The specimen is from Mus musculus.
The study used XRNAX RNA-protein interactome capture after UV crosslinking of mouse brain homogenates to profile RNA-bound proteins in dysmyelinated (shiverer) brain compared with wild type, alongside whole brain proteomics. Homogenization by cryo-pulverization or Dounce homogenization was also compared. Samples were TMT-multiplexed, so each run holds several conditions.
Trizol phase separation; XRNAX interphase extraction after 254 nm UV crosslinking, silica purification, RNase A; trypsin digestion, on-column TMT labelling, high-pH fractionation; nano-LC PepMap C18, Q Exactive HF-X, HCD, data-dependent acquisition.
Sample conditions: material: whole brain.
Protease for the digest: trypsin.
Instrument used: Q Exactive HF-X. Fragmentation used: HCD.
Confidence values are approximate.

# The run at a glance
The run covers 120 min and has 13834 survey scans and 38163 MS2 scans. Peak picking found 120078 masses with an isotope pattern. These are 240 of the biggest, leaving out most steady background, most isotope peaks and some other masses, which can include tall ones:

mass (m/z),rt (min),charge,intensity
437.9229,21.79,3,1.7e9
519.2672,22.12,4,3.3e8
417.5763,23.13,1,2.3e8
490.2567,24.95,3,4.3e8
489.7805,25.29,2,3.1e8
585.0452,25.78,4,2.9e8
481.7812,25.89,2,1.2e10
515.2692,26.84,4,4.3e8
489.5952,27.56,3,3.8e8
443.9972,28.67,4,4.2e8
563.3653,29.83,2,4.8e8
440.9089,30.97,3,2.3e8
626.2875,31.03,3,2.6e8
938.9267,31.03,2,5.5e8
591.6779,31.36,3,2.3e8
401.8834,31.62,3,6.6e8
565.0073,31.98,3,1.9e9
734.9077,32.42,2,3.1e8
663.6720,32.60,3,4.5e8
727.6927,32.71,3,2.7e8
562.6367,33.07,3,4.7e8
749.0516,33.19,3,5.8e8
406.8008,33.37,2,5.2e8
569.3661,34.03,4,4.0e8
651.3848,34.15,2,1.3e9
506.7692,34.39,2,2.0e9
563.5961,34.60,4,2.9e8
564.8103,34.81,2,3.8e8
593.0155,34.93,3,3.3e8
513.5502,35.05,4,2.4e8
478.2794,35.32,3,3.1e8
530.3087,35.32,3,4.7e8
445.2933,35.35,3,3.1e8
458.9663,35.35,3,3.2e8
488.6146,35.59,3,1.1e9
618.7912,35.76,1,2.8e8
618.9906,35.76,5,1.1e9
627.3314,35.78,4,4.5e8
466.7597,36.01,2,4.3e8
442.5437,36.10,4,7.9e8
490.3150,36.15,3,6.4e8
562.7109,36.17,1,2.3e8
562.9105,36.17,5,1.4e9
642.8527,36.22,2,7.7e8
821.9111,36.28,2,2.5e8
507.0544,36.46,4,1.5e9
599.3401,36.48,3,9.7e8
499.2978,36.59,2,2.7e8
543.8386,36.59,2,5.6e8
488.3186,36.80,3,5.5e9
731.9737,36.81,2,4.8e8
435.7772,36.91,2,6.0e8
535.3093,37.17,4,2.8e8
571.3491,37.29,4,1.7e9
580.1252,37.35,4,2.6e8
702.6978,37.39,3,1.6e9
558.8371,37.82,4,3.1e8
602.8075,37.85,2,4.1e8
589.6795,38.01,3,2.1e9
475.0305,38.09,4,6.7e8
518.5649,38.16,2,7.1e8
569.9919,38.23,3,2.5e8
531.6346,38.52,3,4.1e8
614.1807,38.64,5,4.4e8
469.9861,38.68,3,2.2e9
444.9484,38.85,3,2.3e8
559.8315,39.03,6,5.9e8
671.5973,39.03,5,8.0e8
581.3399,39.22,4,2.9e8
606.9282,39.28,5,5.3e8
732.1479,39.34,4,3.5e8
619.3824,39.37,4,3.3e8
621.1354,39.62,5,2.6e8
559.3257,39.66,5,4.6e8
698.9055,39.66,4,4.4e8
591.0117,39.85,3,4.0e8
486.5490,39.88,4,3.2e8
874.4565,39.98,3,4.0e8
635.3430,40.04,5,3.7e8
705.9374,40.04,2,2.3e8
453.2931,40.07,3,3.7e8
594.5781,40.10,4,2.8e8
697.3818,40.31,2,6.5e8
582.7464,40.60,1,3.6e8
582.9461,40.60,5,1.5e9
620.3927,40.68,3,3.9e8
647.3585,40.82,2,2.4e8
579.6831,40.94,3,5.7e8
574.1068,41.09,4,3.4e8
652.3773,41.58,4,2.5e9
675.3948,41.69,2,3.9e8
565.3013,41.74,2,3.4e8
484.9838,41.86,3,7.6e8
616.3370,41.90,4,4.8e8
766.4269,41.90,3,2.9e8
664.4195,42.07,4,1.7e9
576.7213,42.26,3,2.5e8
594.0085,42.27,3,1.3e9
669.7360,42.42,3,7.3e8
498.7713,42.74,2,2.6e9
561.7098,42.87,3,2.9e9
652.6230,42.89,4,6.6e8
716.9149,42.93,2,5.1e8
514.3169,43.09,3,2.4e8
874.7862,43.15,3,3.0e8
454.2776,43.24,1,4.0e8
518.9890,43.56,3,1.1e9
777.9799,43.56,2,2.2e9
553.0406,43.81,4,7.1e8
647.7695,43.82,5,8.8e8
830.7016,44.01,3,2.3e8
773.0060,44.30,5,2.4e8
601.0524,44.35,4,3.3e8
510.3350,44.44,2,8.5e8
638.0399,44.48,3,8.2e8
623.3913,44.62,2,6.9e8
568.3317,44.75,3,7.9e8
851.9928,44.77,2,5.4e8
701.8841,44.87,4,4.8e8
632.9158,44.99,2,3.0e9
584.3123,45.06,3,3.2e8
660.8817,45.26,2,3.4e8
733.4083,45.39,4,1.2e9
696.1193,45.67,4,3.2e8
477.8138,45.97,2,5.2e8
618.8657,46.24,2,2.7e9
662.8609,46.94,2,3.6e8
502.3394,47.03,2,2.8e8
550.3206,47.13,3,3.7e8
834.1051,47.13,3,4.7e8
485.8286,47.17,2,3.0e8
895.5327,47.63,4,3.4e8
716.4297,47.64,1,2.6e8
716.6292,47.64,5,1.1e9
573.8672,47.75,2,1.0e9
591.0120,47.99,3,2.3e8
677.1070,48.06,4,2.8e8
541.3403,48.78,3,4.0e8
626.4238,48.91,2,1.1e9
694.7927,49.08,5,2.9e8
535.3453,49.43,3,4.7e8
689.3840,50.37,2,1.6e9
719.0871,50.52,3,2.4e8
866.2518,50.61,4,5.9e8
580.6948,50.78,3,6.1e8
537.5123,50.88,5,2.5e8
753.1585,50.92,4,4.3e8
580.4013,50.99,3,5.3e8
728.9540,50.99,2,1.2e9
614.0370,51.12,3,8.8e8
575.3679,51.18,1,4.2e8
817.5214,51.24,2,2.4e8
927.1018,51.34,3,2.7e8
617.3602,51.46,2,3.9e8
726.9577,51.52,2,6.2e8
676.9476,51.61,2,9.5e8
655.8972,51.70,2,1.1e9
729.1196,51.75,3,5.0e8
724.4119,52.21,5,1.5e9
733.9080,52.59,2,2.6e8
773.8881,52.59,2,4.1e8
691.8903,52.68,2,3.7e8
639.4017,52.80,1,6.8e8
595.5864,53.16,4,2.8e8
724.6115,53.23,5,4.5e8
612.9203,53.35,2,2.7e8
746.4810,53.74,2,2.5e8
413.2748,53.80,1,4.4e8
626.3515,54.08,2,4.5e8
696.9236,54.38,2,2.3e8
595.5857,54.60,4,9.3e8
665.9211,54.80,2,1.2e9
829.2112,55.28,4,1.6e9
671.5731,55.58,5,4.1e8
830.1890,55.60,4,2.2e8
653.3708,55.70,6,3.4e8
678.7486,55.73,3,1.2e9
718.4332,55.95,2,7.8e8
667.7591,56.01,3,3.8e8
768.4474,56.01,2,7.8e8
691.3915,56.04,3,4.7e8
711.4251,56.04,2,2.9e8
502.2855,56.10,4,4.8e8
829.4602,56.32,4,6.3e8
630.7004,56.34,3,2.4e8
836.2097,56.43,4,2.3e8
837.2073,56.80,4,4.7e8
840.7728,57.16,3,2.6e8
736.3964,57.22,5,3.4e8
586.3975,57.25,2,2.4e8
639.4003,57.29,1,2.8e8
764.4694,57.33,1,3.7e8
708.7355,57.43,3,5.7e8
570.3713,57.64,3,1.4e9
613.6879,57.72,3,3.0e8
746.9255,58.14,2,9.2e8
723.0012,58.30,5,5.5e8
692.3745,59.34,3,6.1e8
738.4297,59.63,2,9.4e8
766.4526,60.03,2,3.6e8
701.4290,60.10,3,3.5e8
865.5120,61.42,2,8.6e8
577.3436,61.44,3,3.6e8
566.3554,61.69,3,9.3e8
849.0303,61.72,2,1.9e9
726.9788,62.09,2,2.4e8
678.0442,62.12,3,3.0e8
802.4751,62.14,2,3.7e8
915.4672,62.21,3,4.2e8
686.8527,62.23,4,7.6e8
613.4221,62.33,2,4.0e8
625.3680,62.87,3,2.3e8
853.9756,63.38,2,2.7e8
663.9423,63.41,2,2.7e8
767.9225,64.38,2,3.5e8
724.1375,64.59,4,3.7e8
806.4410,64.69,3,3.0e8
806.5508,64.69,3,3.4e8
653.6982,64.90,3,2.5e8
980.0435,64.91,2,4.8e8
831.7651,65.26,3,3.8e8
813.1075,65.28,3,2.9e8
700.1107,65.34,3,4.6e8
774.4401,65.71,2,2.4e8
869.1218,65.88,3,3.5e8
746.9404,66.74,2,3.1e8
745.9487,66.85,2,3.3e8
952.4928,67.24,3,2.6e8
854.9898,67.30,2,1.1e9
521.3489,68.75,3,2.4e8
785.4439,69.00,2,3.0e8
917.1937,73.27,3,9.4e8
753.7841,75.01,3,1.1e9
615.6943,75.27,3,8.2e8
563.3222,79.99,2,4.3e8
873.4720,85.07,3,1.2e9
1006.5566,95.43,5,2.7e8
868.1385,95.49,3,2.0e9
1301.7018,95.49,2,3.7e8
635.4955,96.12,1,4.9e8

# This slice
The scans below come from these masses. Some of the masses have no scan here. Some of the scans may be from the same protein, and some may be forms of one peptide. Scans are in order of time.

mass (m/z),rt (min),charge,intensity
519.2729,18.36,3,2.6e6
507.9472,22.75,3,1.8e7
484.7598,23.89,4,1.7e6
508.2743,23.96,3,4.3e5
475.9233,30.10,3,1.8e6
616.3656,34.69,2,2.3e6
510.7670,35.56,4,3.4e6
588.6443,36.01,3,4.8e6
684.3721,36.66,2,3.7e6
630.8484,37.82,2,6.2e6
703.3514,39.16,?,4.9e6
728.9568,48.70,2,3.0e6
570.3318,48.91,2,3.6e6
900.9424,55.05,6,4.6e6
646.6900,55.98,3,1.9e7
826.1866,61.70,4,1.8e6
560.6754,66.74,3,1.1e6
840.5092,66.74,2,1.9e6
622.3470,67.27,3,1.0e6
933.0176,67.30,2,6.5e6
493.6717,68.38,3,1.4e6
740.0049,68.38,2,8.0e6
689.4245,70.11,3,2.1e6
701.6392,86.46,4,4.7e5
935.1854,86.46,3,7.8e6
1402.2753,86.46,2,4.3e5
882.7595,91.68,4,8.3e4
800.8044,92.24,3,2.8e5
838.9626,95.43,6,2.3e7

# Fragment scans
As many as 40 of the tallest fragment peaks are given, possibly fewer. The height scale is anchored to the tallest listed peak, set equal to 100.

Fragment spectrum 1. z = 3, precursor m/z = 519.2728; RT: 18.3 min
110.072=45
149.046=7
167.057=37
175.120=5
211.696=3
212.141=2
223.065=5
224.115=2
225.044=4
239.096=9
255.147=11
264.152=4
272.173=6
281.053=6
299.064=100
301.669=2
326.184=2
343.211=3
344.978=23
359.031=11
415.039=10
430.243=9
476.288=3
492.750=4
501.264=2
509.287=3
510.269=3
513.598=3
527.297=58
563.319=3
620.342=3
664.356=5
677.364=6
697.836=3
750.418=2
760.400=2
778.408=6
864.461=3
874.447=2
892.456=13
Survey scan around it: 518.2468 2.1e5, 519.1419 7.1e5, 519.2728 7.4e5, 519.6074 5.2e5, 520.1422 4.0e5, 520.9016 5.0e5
Top candidate: (+304.21)-GGGSGGTNHPSAPR
ID confidence: confident, 99%
Interpreted peaks:
mz,ion
175.120,y1
272.173,y2
343.211,y3
430.243,y4
527.297,y5
264.152,y5++
664.356,y6
563.319,b4
620.342,b5
677.364,b6
778.408,b7
892.456,b8
255.147,y2-NH3
326.184,y3-NH3
509.287,y5-H2O
510.269,y5-NH3
760.400,b7-H2O
874.447,b8-H2O
864.461,a8
513.598,precursor-NH3+++
110.072,immonium H

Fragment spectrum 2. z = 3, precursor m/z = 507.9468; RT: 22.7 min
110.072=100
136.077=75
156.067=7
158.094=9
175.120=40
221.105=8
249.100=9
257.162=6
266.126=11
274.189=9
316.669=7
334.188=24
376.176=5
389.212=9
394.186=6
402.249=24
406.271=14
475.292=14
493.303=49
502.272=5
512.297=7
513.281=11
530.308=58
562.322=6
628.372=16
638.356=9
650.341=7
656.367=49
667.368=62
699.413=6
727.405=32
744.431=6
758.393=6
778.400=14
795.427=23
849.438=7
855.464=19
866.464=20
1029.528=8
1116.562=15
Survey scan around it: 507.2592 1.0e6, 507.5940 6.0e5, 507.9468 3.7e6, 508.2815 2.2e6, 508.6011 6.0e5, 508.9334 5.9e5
Top candidate: (+304.21)-TSYAQHQQVR
ID confidence: confident, 99%
Interpreted peaks:
mz,ion
175.120,y1
274.189,y2
402.249,y3
530.308,y4
667.368,y5
334.188,y5++
795.427,y6
866.464,y7
1029.528,y8
1116.562,y9
656.367,b3
727.405,b4
855.464,b5
158.094,y1-NH3
257.162,y2-NH3
512.297,y4-H2O
513.281,y4-NH3
650.341,y5-NH3
778.400,y6-NH3
849.438,y7-NH3
638.356,b3-H2O
628.372,a3
502.272,precursor-NH3+++
266.126,internal QH
394.186,internal QHQ
110.072,immonium H
136.077,immonium Y

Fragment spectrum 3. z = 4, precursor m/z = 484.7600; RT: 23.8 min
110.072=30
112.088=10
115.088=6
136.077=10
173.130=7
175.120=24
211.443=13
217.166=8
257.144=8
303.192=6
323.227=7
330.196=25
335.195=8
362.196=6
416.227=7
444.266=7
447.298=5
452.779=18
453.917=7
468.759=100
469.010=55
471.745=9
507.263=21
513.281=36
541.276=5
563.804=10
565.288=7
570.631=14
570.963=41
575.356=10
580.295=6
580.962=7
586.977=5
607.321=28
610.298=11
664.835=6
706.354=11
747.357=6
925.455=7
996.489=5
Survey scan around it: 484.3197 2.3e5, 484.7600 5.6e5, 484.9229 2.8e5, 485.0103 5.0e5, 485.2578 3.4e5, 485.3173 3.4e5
Top candidate: (+304.21)-RM(+15.99)DSIAGSERPGPSR
ID confidence: confident, 99%
Interpreted peaks:
mz,ion
175.120,y1
416.227,y4
513.281,y5
257.144,y5++
335.195,y6++
471.745,y9++
507.263,y10++
563.804,y11++
607.321,y12++
664.835,y13++
362.196,b3++
925.455,y9-NH3
996.489,y10-NH3
706.354,b3-NH3
468.759,precursor-CH4SO++++
112.088,immonium R-NH3
469.010,precursor-CH4SO++++ 13C

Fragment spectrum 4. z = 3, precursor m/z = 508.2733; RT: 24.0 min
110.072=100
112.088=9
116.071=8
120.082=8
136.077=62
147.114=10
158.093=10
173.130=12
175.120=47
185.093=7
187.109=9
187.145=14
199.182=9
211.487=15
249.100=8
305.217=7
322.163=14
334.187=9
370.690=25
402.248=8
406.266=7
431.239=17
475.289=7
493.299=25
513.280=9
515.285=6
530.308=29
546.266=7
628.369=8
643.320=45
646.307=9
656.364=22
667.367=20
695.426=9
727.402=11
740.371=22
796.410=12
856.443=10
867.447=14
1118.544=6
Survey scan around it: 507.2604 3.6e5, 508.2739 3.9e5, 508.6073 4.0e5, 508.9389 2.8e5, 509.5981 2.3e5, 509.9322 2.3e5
Compared with scan 2, the neutral mass is about 0.98 Da heavier. Recurring here: scan 2's b3, b4, y1, y3, y4, y5 and y5++. Shifted by that mass: scan 2's b5 to 856.443, y6 to 796.410, y7 to 867.447.
Top candidate: (+304.21)-TSYAQ(+0.98)HQQVR
ID confidence: confident, 99%
Interpreted peaks:
mz,ion
175.120,y1
402.248,y3
530.308,y4
667.367,y5
334.187,y5++
796.410,y6
867.447,y7
406.266,b1
493.299,b2
656.364,b3
727.402,b4
856.443,b5
158.093,y1-NH3
513.280,y4-NH3
475.289,b2-H2O
628.369,a3
110.072,immonium H
112.088,immonium R-NH3
136.077,immonium Y
305.217,whole tag

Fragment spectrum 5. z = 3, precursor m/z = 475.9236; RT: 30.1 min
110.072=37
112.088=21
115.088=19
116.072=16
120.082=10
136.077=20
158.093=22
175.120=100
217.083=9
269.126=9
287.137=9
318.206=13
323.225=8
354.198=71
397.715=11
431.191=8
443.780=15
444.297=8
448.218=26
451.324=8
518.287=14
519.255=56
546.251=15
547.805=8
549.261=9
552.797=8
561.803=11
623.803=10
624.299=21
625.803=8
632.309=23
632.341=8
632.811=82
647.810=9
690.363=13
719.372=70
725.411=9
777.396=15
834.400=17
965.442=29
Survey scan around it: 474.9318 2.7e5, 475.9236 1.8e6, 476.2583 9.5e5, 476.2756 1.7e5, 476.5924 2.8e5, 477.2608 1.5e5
Top candidate: (+304.21)-RMDSIAGSER
ID confidence: confident, 99%
Interpreted peaks:
mz,ion
175.120,y1
448.218,y4
519.255,y5
632.341,y6
719.372,y7
834.400,y8
965.442,y9
354.198,b3++
397.715,b4++
518.287,b7++
561.803,b8++
158.093,y1-NH3
287.137,y2-NH3
431.191,y4-NH3
690.363,b3-NH3
777.396,b4-NH3
552.797,b8-H2O++
217.083,internal SE
112.088,immonium R-NH3

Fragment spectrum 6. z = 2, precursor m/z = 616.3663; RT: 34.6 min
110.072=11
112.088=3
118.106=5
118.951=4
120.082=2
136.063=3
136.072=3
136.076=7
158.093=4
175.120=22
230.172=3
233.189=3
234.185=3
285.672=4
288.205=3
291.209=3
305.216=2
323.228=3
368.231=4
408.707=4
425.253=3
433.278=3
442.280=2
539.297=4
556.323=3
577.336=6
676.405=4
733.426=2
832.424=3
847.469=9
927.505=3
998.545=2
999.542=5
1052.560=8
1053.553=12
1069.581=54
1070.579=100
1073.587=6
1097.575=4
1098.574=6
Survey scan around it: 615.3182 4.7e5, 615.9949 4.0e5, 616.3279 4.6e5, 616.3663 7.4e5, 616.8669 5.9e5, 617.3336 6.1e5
Top candidate: (+304.21)-GGSAVGGGPLR
ID confidence: confident, 99%
Interpreted peaks:
mz,ion
175.120,y1
288.205,y2
442.280,y4
556.323,y6
577.336,b4
676.405,b5
733.426,b6
847.469,b8
158.093,y1-NH3
368.231,y3-NH3
425.253,y4-NH3
539.297,y6-NH3
112.088,immonium R-NH3
305.216,whole tag

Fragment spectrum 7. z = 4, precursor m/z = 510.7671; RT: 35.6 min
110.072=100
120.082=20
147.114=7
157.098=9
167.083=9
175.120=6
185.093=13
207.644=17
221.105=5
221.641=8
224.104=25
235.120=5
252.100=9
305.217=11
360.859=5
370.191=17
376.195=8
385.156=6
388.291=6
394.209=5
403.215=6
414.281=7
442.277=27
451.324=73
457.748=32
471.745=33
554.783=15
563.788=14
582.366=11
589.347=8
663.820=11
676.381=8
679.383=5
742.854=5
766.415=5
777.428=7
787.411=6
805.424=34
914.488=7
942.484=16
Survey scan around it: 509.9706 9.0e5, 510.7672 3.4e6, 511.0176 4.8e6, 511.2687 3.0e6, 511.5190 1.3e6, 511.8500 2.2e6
Top candidate: (+304.21)-HFSEHPSMSNMK(+304.21)
ID confidence: confident, 99%
Interpreted peaks:
mz,ion
451.324,y1
582.366,y2
914.488,y5
457.748,y5++
442.277,b1
221.641,b1++
589.347,b2
676.381,b3
805.424,b4
403.215,b4++
942.484,b5
471.745,b5++
563.788,b7++
376.195,b7+++
679.383,y3-NH3
766.415,y4-NH3
787.411,b4-H2O
394.209,b4-H2O++
554.783,b7-H2O++
663.820,b9-H2O++
414.281,a1
777.428,a4
157.098,internal PS-CO
167.083,internal PS-H2O
185.093,internal PS
235.120,internal HP
110.072,immonium H
120.082,immonium F
305.217,whole tag

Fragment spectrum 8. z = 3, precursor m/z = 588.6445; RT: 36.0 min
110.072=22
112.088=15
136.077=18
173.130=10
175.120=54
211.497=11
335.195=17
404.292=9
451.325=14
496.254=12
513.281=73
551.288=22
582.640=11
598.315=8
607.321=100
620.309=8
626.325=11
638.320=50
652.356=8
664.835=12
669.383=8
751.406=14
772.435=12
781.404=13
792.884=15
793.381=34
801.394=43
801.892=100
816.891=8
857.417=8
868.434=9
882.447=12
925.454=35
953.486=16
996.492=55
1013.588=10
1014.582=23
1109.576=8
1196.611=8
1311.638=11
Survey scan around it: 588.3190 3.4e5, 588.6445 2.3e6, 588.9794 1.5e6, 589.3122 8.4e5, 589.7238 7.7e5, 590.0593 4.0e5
Against scan 3, this peptide measures about 172.10 Da lighter. Shared peaks include that scan's y1, y5, y6++, y12++ and y13++.
Top candidate: (+304.21)-MDSIAGSERPGPSR
ID confidence: confident, 99%
Interpreted peaks:
mz,ion
175.120,y1
513.281,y5
669.383,y6
335.195,y6++
607.321,y12++
664.835,y13++
551.288,b2
638.320,b3
751.406,b4
626.325,b9++
496.254,y5-NH3
652.356,y6-NH3
781.404,y7-NH3
868.434,y8-NH3
925.454,y9-NH3
996.492,y10-NH3
1109.576,y11-NH3
1196.611,y12-NH3
598.315,y12-H2O++
1311.638,y13-NH3
620.309,b3-H2O
582.640,precursor-H2O+++
112.088,immonium R-NH3

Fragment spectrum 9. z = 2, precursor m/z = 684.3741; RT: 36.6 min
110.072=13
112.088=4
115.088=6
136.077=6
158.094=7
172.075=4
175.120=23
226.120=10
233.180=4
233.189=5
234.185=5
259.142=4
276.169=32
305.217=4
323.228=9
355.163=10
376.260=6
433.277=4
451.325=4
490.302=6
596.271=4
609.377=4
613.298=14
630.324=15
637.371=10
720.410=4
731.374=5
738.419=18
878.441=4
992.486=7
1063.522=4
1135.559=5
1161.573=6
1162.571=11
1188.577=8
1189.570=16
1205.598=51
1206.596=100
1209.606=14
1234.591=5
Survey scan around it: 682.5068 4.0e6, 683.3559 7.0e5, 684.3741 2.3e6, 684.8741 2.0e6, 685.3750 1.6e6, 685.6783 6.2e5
Top candidate: (+304.21)-ANFTPQETR
ID confidence: confident, 99%
Interpreted peaks:
mz,ion
175.120,y1
276.169,y2
630.324,y5
731.374,y6
878.441,y7
992.486,y8
490.302,b2
637.371,b3
738.419,b4
158.094,y1-NH3
259.142,y2-NH3
613.298,y5-NH3
720.410,b4-H2O
609.377,a3
355.163,internal PQE
112.088,immonium R-NH3
305.217,whole tag

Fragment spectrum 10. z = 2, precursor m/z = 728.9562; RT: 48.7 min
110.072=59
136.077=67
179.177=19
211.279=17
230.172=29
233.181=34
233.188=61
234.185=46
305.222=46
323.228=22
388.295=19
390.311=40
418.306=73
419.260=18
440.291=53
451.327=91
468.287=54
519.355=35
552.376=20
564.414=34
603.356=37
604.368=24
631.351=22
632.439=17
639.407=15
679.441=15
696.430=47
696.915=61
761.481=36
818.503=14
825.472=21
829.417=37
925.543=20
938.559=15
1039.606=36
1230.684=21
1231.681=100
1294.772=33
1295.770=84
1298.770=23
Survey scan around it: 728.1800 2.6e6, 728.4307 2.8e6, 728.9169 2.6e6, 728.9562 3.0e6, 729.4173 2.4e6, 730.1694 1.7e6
Top candidate: (+304.21)-ITLEGSTK(+304.21)
ID confidence: confident, 99%
Interpreted peaks:
mz,ion
451.327,y1
552.376,y2
639.407,y3
696.430,y4
825.472,y5
938.559,y6
1039.606,y7
418.306,b1
519.355,b2
632.439,b3
761.481,b4
818.503,b5
390.311,a1

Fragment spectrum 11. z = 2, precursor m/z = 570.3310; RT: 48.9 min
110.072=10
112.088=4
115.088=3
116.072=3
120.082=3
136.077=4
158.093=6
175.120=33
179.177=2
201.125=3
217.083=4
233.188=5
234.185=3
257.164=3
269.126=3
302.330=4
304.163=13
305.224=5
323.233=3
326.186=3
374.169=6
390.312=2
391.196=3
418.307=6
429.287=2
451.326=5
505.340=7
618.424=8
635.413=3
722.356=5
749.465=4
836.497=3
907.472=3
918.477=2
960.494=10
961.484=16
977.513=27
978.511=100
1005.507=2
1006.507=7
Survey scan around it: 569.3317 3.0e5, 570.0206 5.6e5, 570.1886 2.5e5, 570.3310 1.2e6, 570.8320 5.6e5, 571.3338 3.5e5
Top candidate: (+304.21)-LSIMSER
ID confidence: confident, 99%
Interpreted peaks:
mz,ion
175.120,y1
304.163,y2
391.196,y3
722.356,y6
418.307,b1
505.340,b2
618.424,b3
749.465,b4
836.497,b5
158.093,y1-NH3
374.169,y3-NH3
390.312,a1
112.088,immonium R-NH3

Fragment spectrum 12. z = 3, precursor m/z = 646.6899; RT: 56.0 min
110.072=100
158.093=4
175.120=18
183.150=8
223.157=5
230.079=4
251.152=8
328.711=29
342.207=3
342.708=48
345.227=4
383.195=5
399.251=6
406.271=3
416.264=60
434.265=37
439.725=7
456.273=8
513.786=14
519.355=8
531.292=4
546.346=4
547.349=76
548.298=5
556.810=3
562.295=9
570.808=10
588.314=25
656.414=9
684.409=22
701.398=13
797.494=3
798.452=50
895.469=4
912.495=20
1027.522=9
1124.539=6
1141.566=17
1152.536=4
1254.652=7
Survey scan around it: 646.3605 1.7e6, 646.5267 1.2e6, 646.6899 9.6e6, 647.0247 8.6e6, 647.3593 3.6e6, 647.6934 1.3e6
Top candidate: (+304.21)-LEAMYEVIDQGPIR
ID confidence: fairly confident, 90%
Interpreted peaks:
mz,ion
175.120,y1
798.452,y7
513.786,y9++
547.349,b2
912.495,b5
158.093,y1-NH3
519.355,a2
342.207,internal EVI

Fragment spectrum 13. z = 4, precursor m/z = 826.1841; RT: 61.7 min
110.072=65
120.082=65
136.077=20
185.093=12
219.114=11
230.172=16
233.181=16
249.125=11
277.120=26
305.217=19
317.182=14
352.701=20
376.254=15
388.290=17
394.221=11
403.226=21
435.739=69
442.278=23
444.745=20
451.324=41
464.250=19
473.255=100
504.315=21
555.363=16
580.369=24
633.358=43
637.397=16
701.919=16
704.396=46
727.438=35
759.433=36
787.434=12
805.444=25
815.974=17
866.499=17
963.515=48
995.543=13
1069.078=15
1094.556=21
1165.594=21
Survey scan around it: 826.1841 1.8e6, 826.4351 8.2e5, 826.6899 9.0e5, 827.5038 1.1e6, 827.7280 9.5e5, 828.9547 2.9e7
Top candidate: (+304.21)-AQEATTGMAFEETIDENK(+304.21)FEK(+304.21)
ID confidence: fairly confident, 90%
Interpreted peaks:
mz,ion
451.324,y1
580.369,y2
727.438,y3
637.397,y5++
701.919,y6++
759.433,y7++
815.974,y8++
866.499,y9++
995.543,y11++
1069.078,y12++
376.254,b1
504.315,b2
633.358,b3
704.396,b4
805.444,b5
963.515,b7
1094.556,b8
1165.594,b9
787.434,b5-H2O
219.114,internal AF
249.125,internal FE-CO
277.120,internal FE
120.082,immonium F
305.217,whole tag

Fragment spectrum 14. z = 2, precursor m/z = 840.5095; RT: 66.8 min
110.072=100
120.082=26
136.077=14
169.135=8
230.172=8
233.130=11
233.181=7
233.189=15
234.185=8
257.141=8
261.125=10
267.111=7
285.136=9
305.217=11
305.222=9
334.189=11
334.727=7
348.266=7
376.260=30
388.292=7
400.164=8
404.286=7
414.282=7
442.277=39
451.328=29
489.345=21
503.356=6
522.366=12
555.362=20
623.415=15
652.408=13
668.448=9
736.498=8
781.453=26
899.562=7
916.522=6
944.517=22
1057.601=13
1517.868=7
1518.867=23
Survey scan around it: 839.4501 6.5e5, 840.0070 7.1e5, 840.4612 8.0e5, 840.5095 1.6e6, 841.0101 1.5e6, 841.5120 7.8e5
Top candidate: (+304.21)-ALYEYLTAK(+304.21)
ID confidence: confident, 99%
Interpreted peaks:
mz,ion
451.328,y1
522.366,y2
623.415,y3
736.498,y4
899.562,y5
376.260,b1
489.345,b2
652.408,b3
781.453,b4
944.517,b5
1057.601,b6
348.266,a1
916.522,a5
136.077,immonium Y
305.217,whole tag

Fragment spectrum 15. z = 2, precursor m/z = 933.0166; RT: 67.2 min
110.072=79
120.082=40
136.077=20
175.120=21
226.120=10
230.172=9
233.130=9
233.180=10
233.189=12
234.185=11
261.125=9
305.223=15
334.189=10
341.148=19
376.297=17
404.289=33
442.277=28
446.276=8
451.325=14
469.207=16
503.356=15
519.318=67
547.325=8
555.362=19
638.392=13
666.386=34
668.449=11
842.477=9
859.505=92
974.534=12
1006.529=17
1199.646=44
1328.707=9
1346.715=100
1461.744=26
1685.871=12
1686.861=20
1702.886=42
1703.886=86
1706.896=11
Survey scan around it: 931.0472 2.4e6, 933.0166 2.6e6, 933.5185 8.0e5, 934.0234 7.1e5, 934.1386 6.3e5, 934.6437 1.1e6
Top candidate: (+304.21)-VDFPQDQLATLTGR
ID confidence: confident, 99%
Interpreted peaks:
mz,ion
175.120,y1
446.276,y4
547.325,y5
859.505,y8
974.534,y9
1199.646,y11
1346.715,y12
1461.744,y13
404.289,b1
519.318,b2
666.386,b3
1006.529,b6
842.477,y8-NH3
1328.707,y12-H2O
638.392,a3
226.120,internal PQ
341.148,internal PQD
469.207,internal PQDQ
120.082,immonium F

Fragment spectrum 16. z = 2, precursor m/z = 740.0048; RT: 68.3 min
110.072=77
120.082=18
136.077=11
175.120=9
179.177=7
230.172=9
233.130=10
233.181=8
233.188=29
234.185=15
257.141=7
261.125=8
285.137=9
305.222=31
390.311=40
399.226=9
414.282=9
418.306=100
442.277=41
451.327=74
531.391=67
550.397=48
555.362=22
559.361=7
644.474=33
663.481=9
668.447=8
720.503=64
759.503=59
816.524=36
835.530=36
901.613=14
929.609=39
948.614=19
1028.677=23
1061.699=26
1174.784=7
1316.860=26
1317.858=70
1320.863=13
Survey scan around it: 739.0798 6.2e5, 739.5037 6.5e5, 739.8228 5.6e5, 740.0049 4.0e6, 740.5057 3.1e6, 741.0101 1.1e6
Top candidate: (+304.21)-ILIDGIVK(+304.21)
ID confidence: confident, 99%
Interpreted peaks:
mz,ion
451.327,y1
550.397,y2
663.481,y3
720.503,y4
835.530,y5
948.614,y6
1061.699,y7
418.306,b1
531.391,b2
644.474,b3
759.503,b4
816.524,b5
929.609,b6
1028.677,b7
390.311,a1
901.613,a6
399.226,internal LIDG

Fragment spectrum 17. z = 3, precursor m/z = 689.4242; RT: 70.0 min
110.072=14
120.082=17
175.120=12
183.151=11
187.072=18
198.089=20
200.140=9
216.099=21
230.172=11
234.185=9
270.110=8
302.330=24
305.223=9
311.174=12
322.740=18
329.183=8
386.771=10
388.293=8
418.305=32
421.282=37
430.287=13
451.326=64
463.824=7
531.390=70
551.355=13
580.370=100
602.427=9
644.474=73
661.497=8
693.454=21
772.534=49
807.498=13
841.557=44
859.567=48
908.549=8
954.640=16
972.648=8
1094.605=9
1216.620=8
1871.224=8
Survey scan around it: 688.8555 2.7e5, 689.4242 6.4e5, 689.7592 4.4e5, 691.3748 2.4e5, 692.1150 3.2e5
Top candidate: (+304.21)-LLLQSIGETNIEK(+304.21)
ID confidence: confident, 99%
Interpreted peaks:
mz,ion
451.326,y1
580.370,y2
693.454,y3
807.498,y4
908.549,y5
1094.605,y7
418.305,b1
531.390,b2
644.474,b3
772.534,b4
859.567,b5
972.648,b6
841.557,b5-H2O
954.640,b6-H2O
187.072,internal GE
198.089,internal QS-H2O
216.099,internal QS
311.174,internal LQS-H2O
329.183,internal LQS

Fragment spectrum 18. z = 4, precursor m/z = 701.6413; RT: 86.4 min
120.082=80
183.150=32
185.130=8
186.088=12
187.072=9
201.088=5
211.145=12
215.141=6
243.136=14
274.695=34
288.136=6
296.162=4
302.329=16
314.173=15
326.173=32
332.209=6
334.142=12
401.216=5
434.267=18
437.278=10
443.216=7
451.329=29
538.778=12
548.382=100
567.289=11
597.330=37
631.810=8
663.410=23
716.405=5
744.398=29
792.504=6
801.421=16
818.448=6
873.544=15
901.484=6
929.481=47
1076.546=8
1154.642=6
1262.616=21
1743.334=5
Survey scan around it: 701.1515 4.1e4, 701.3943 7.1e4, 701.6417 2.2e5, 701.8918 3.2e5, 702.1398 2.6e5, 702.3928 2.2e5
Top candidate: (+304.21)-EYFGQFGEIEAIELPIDPK(+304.21)
ID confidence: confident, 99%
Interpreted peaks:
mz,ion
451.329,y1
548.382,y2
274.695,y2++
663.410,y3
332.209,y3++
873.544,y5
437.278,y5++
434.267,b1
597.330,b2
744.398,b3
801.421,b4
929.481,b5
1076.546,b6
1262.616,b8
716.405,a3
901.484,a5
183.150,internal LP-CO
185.130,internal AI
186.088,internal GQ
187.072,internal GE
201.088,internal EA
211.145,internal LP
215.141,internal EI-CO
243.136,internal EI
296.162,internal IEA-H2O
314.173,internal IEA
326.173,internal PID
334.142,internal FGE
120.082,immonium F

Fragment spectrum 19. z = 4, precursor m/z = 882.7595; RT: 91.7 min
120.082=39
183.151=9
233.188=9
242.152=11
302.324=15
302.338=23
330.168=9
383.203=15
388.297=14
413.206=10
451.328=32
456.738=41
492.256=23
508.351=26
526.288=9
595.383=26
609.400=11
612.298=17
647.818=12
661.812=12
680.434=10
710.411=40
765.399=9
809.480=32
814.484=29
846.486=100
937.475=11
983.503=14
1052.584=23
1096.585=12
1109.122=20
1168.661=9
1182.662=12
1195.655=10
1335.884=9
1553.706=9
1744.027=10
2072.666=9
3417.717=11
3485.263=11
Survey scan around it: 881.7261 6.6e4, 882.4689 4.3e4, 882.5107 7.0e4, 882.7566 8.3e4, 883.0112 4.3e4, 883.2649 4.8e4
Top candidate: (+304.21)-M(+15.99)ANQFALYK(+304.21)PVTDLFLQLVDSGK(+304.21) as its M+1 isotope
ID confidence: fairly confident, 95%
Interpreted peaks:
mz,ion
451.328,y1
508.351,y2
595.383,y3
710.411,y4
809.480,y5
765.399,b4
983.503,b6
1096.585,b7
846.486,b9++
1052.584,b13++
1109.122,b14++
1182.662,b15++
1195.655,b8-CH4SO
242.152,internal LQ
330.168,internal TDL
413.206,internal PVTD
120.082,immonium F

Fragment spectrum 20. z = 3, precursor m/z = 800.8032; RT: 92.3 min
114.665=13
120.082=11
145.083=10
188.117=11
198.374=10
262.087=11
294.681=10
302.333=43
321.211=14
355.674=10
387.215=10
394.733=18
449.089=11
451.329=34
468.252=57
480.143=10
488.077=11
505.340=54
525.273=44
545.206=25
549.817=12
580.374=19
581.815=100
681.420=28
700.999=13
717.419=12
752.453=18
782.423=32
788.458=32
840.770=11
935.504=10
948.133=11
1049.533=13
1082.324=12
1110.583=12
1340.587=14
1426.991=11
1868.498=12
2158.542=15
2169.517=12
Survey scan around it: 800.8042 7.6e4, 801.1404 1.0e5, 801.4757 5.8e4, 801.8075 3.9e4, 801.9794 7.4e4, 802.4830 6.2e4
Top candidate: (+304.21)-SIPDAM(+15.99)NLILFLATEK(+304.21)
ID confidence: confident, 99%
Interpreted peaks:
mz,ion
451.329,y1
580.374,y2
681.420,y3
752.453,y4
505.340,b2
717.419,b4
788.458,b5
935.504,b6
1049.533,b7
545.206,internal PDAM(+15.99)N
120.082,immonium F

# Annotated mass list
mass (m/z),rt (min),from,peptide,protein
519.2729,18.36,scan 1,(+304.21)-GGGSGGTNHPSAPR,Prrc2a
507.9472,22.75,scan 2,(+304.21)-TSYAQHQQVR,Rps3a
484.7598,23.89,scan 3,(+304.21)-RM(+15.99)DSIAGSERPGPSR,Htatsf1
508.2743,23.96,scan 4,(+304.21)-TSYAQ(+0.98)HQQVR,Rps3a
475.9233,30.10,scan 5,(+304.21)-RMDSIAGSER,Htatsf1
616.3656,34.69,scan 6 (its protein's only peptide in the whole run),(+304.21)-GGSAVGGGPLR,Syt3 (rests on one peptide)
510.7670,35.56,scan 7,(+304.21)-HFSEHPSMSNMK(+304.21),Htatsf1
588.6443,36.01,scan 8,(+304.21)-MDSIAGSERPGPSR,Htatsf1
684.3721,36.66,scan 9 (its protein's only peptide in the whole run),(+304.21)-ANFTPQETR,Bcas1 (rests on one peptide)
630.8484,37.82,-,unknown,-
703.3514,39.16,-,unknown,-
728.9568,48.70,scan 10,(+304.21)-ITLEGSTK(+304.21),Scn4b
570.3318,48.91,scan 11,(+304.21)-LSIMSER,Lrpprc
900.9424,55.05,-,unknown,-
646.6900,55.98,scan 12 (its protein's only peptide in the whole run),(+304.21)-LEAMYEVIDQGPIR,Ccdc80 (rests on one peptide)
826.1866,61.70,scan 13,(+304.21)-AQEATTGMAFEETIDENK(+304.21)FEK(+304.21),Htatsf1
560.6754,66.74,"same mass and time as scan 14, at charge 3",(+304.21)-ALYEYLTAK(+304.21),Lrpprc
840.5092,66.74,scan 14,(+304.21)-ALYEYLTAK(+304.21),Lrpprc
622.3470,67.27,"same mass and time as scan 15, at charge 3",(+304.21)-VDFPQDQLATLTGR,Mdh2
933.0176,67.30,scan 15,(+304.21)-VDFPQDQLATLTGR,Mdh2
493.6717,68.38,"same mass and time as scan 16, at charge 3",(+304.21)-ILIDGIVK(+304.21),Scn4b
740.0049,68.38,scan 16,(+304.21)-ILIDGIVK(+304.21),Scn4b
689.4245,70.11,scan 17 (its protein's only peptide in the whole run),(+304.21)-LLLQSIGETNIEK(+304.21),Zcchc10 (rests on one peptide)
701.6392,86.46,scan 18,(+304.21)-EYFGQFGEIEAIELPIDPK(+304.21),Hnrnpab
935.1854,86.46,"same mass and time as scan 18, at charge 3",(+304.21)-EYFGQFGEIEAIELPIDPK(+304.21),Hnrnpab
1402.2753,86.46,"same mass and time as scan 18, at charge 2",(+304.21)-EYFGQFGEIEAIELPIDPK(+304.21),Hnrnpab
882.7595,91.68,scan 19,(+304.21)-M(+15.99)ANQFALYK(+304.21)PVTDLFLQLVDSGK(+304.21) as its M+1 isotope,Lrpprc
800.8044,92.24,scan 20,(+304.21)-SIPDAM(+15.99)NLILFLATEK(+304.21),Lrpprc
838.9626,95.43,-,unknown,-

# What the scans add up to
- Scans 3, 5, 7, 8 and 13: 5 peptides of 17S U2 SnRNP complex component HTATSF1 (Htatsf1, Q8BGC0). These scans cover residues 385-399 and 402-434 of its 757 residues.
- Scans 10 and 16: 2 peptides of Sodium channel regulatory subunit beta-4 (Scn4b, Q7M729). These scans cover residues 78-85 and 101-108 of its 228 residues.
- Scans 11, 14, 19 and 20: 4 peptides of Leucine-rich PPR motif-containing protein, mitochondrial (Lrpprc, Q6PB66). These scans cover residues 333-348, 1235-1264 and 1337-1345 of its 1392 residues.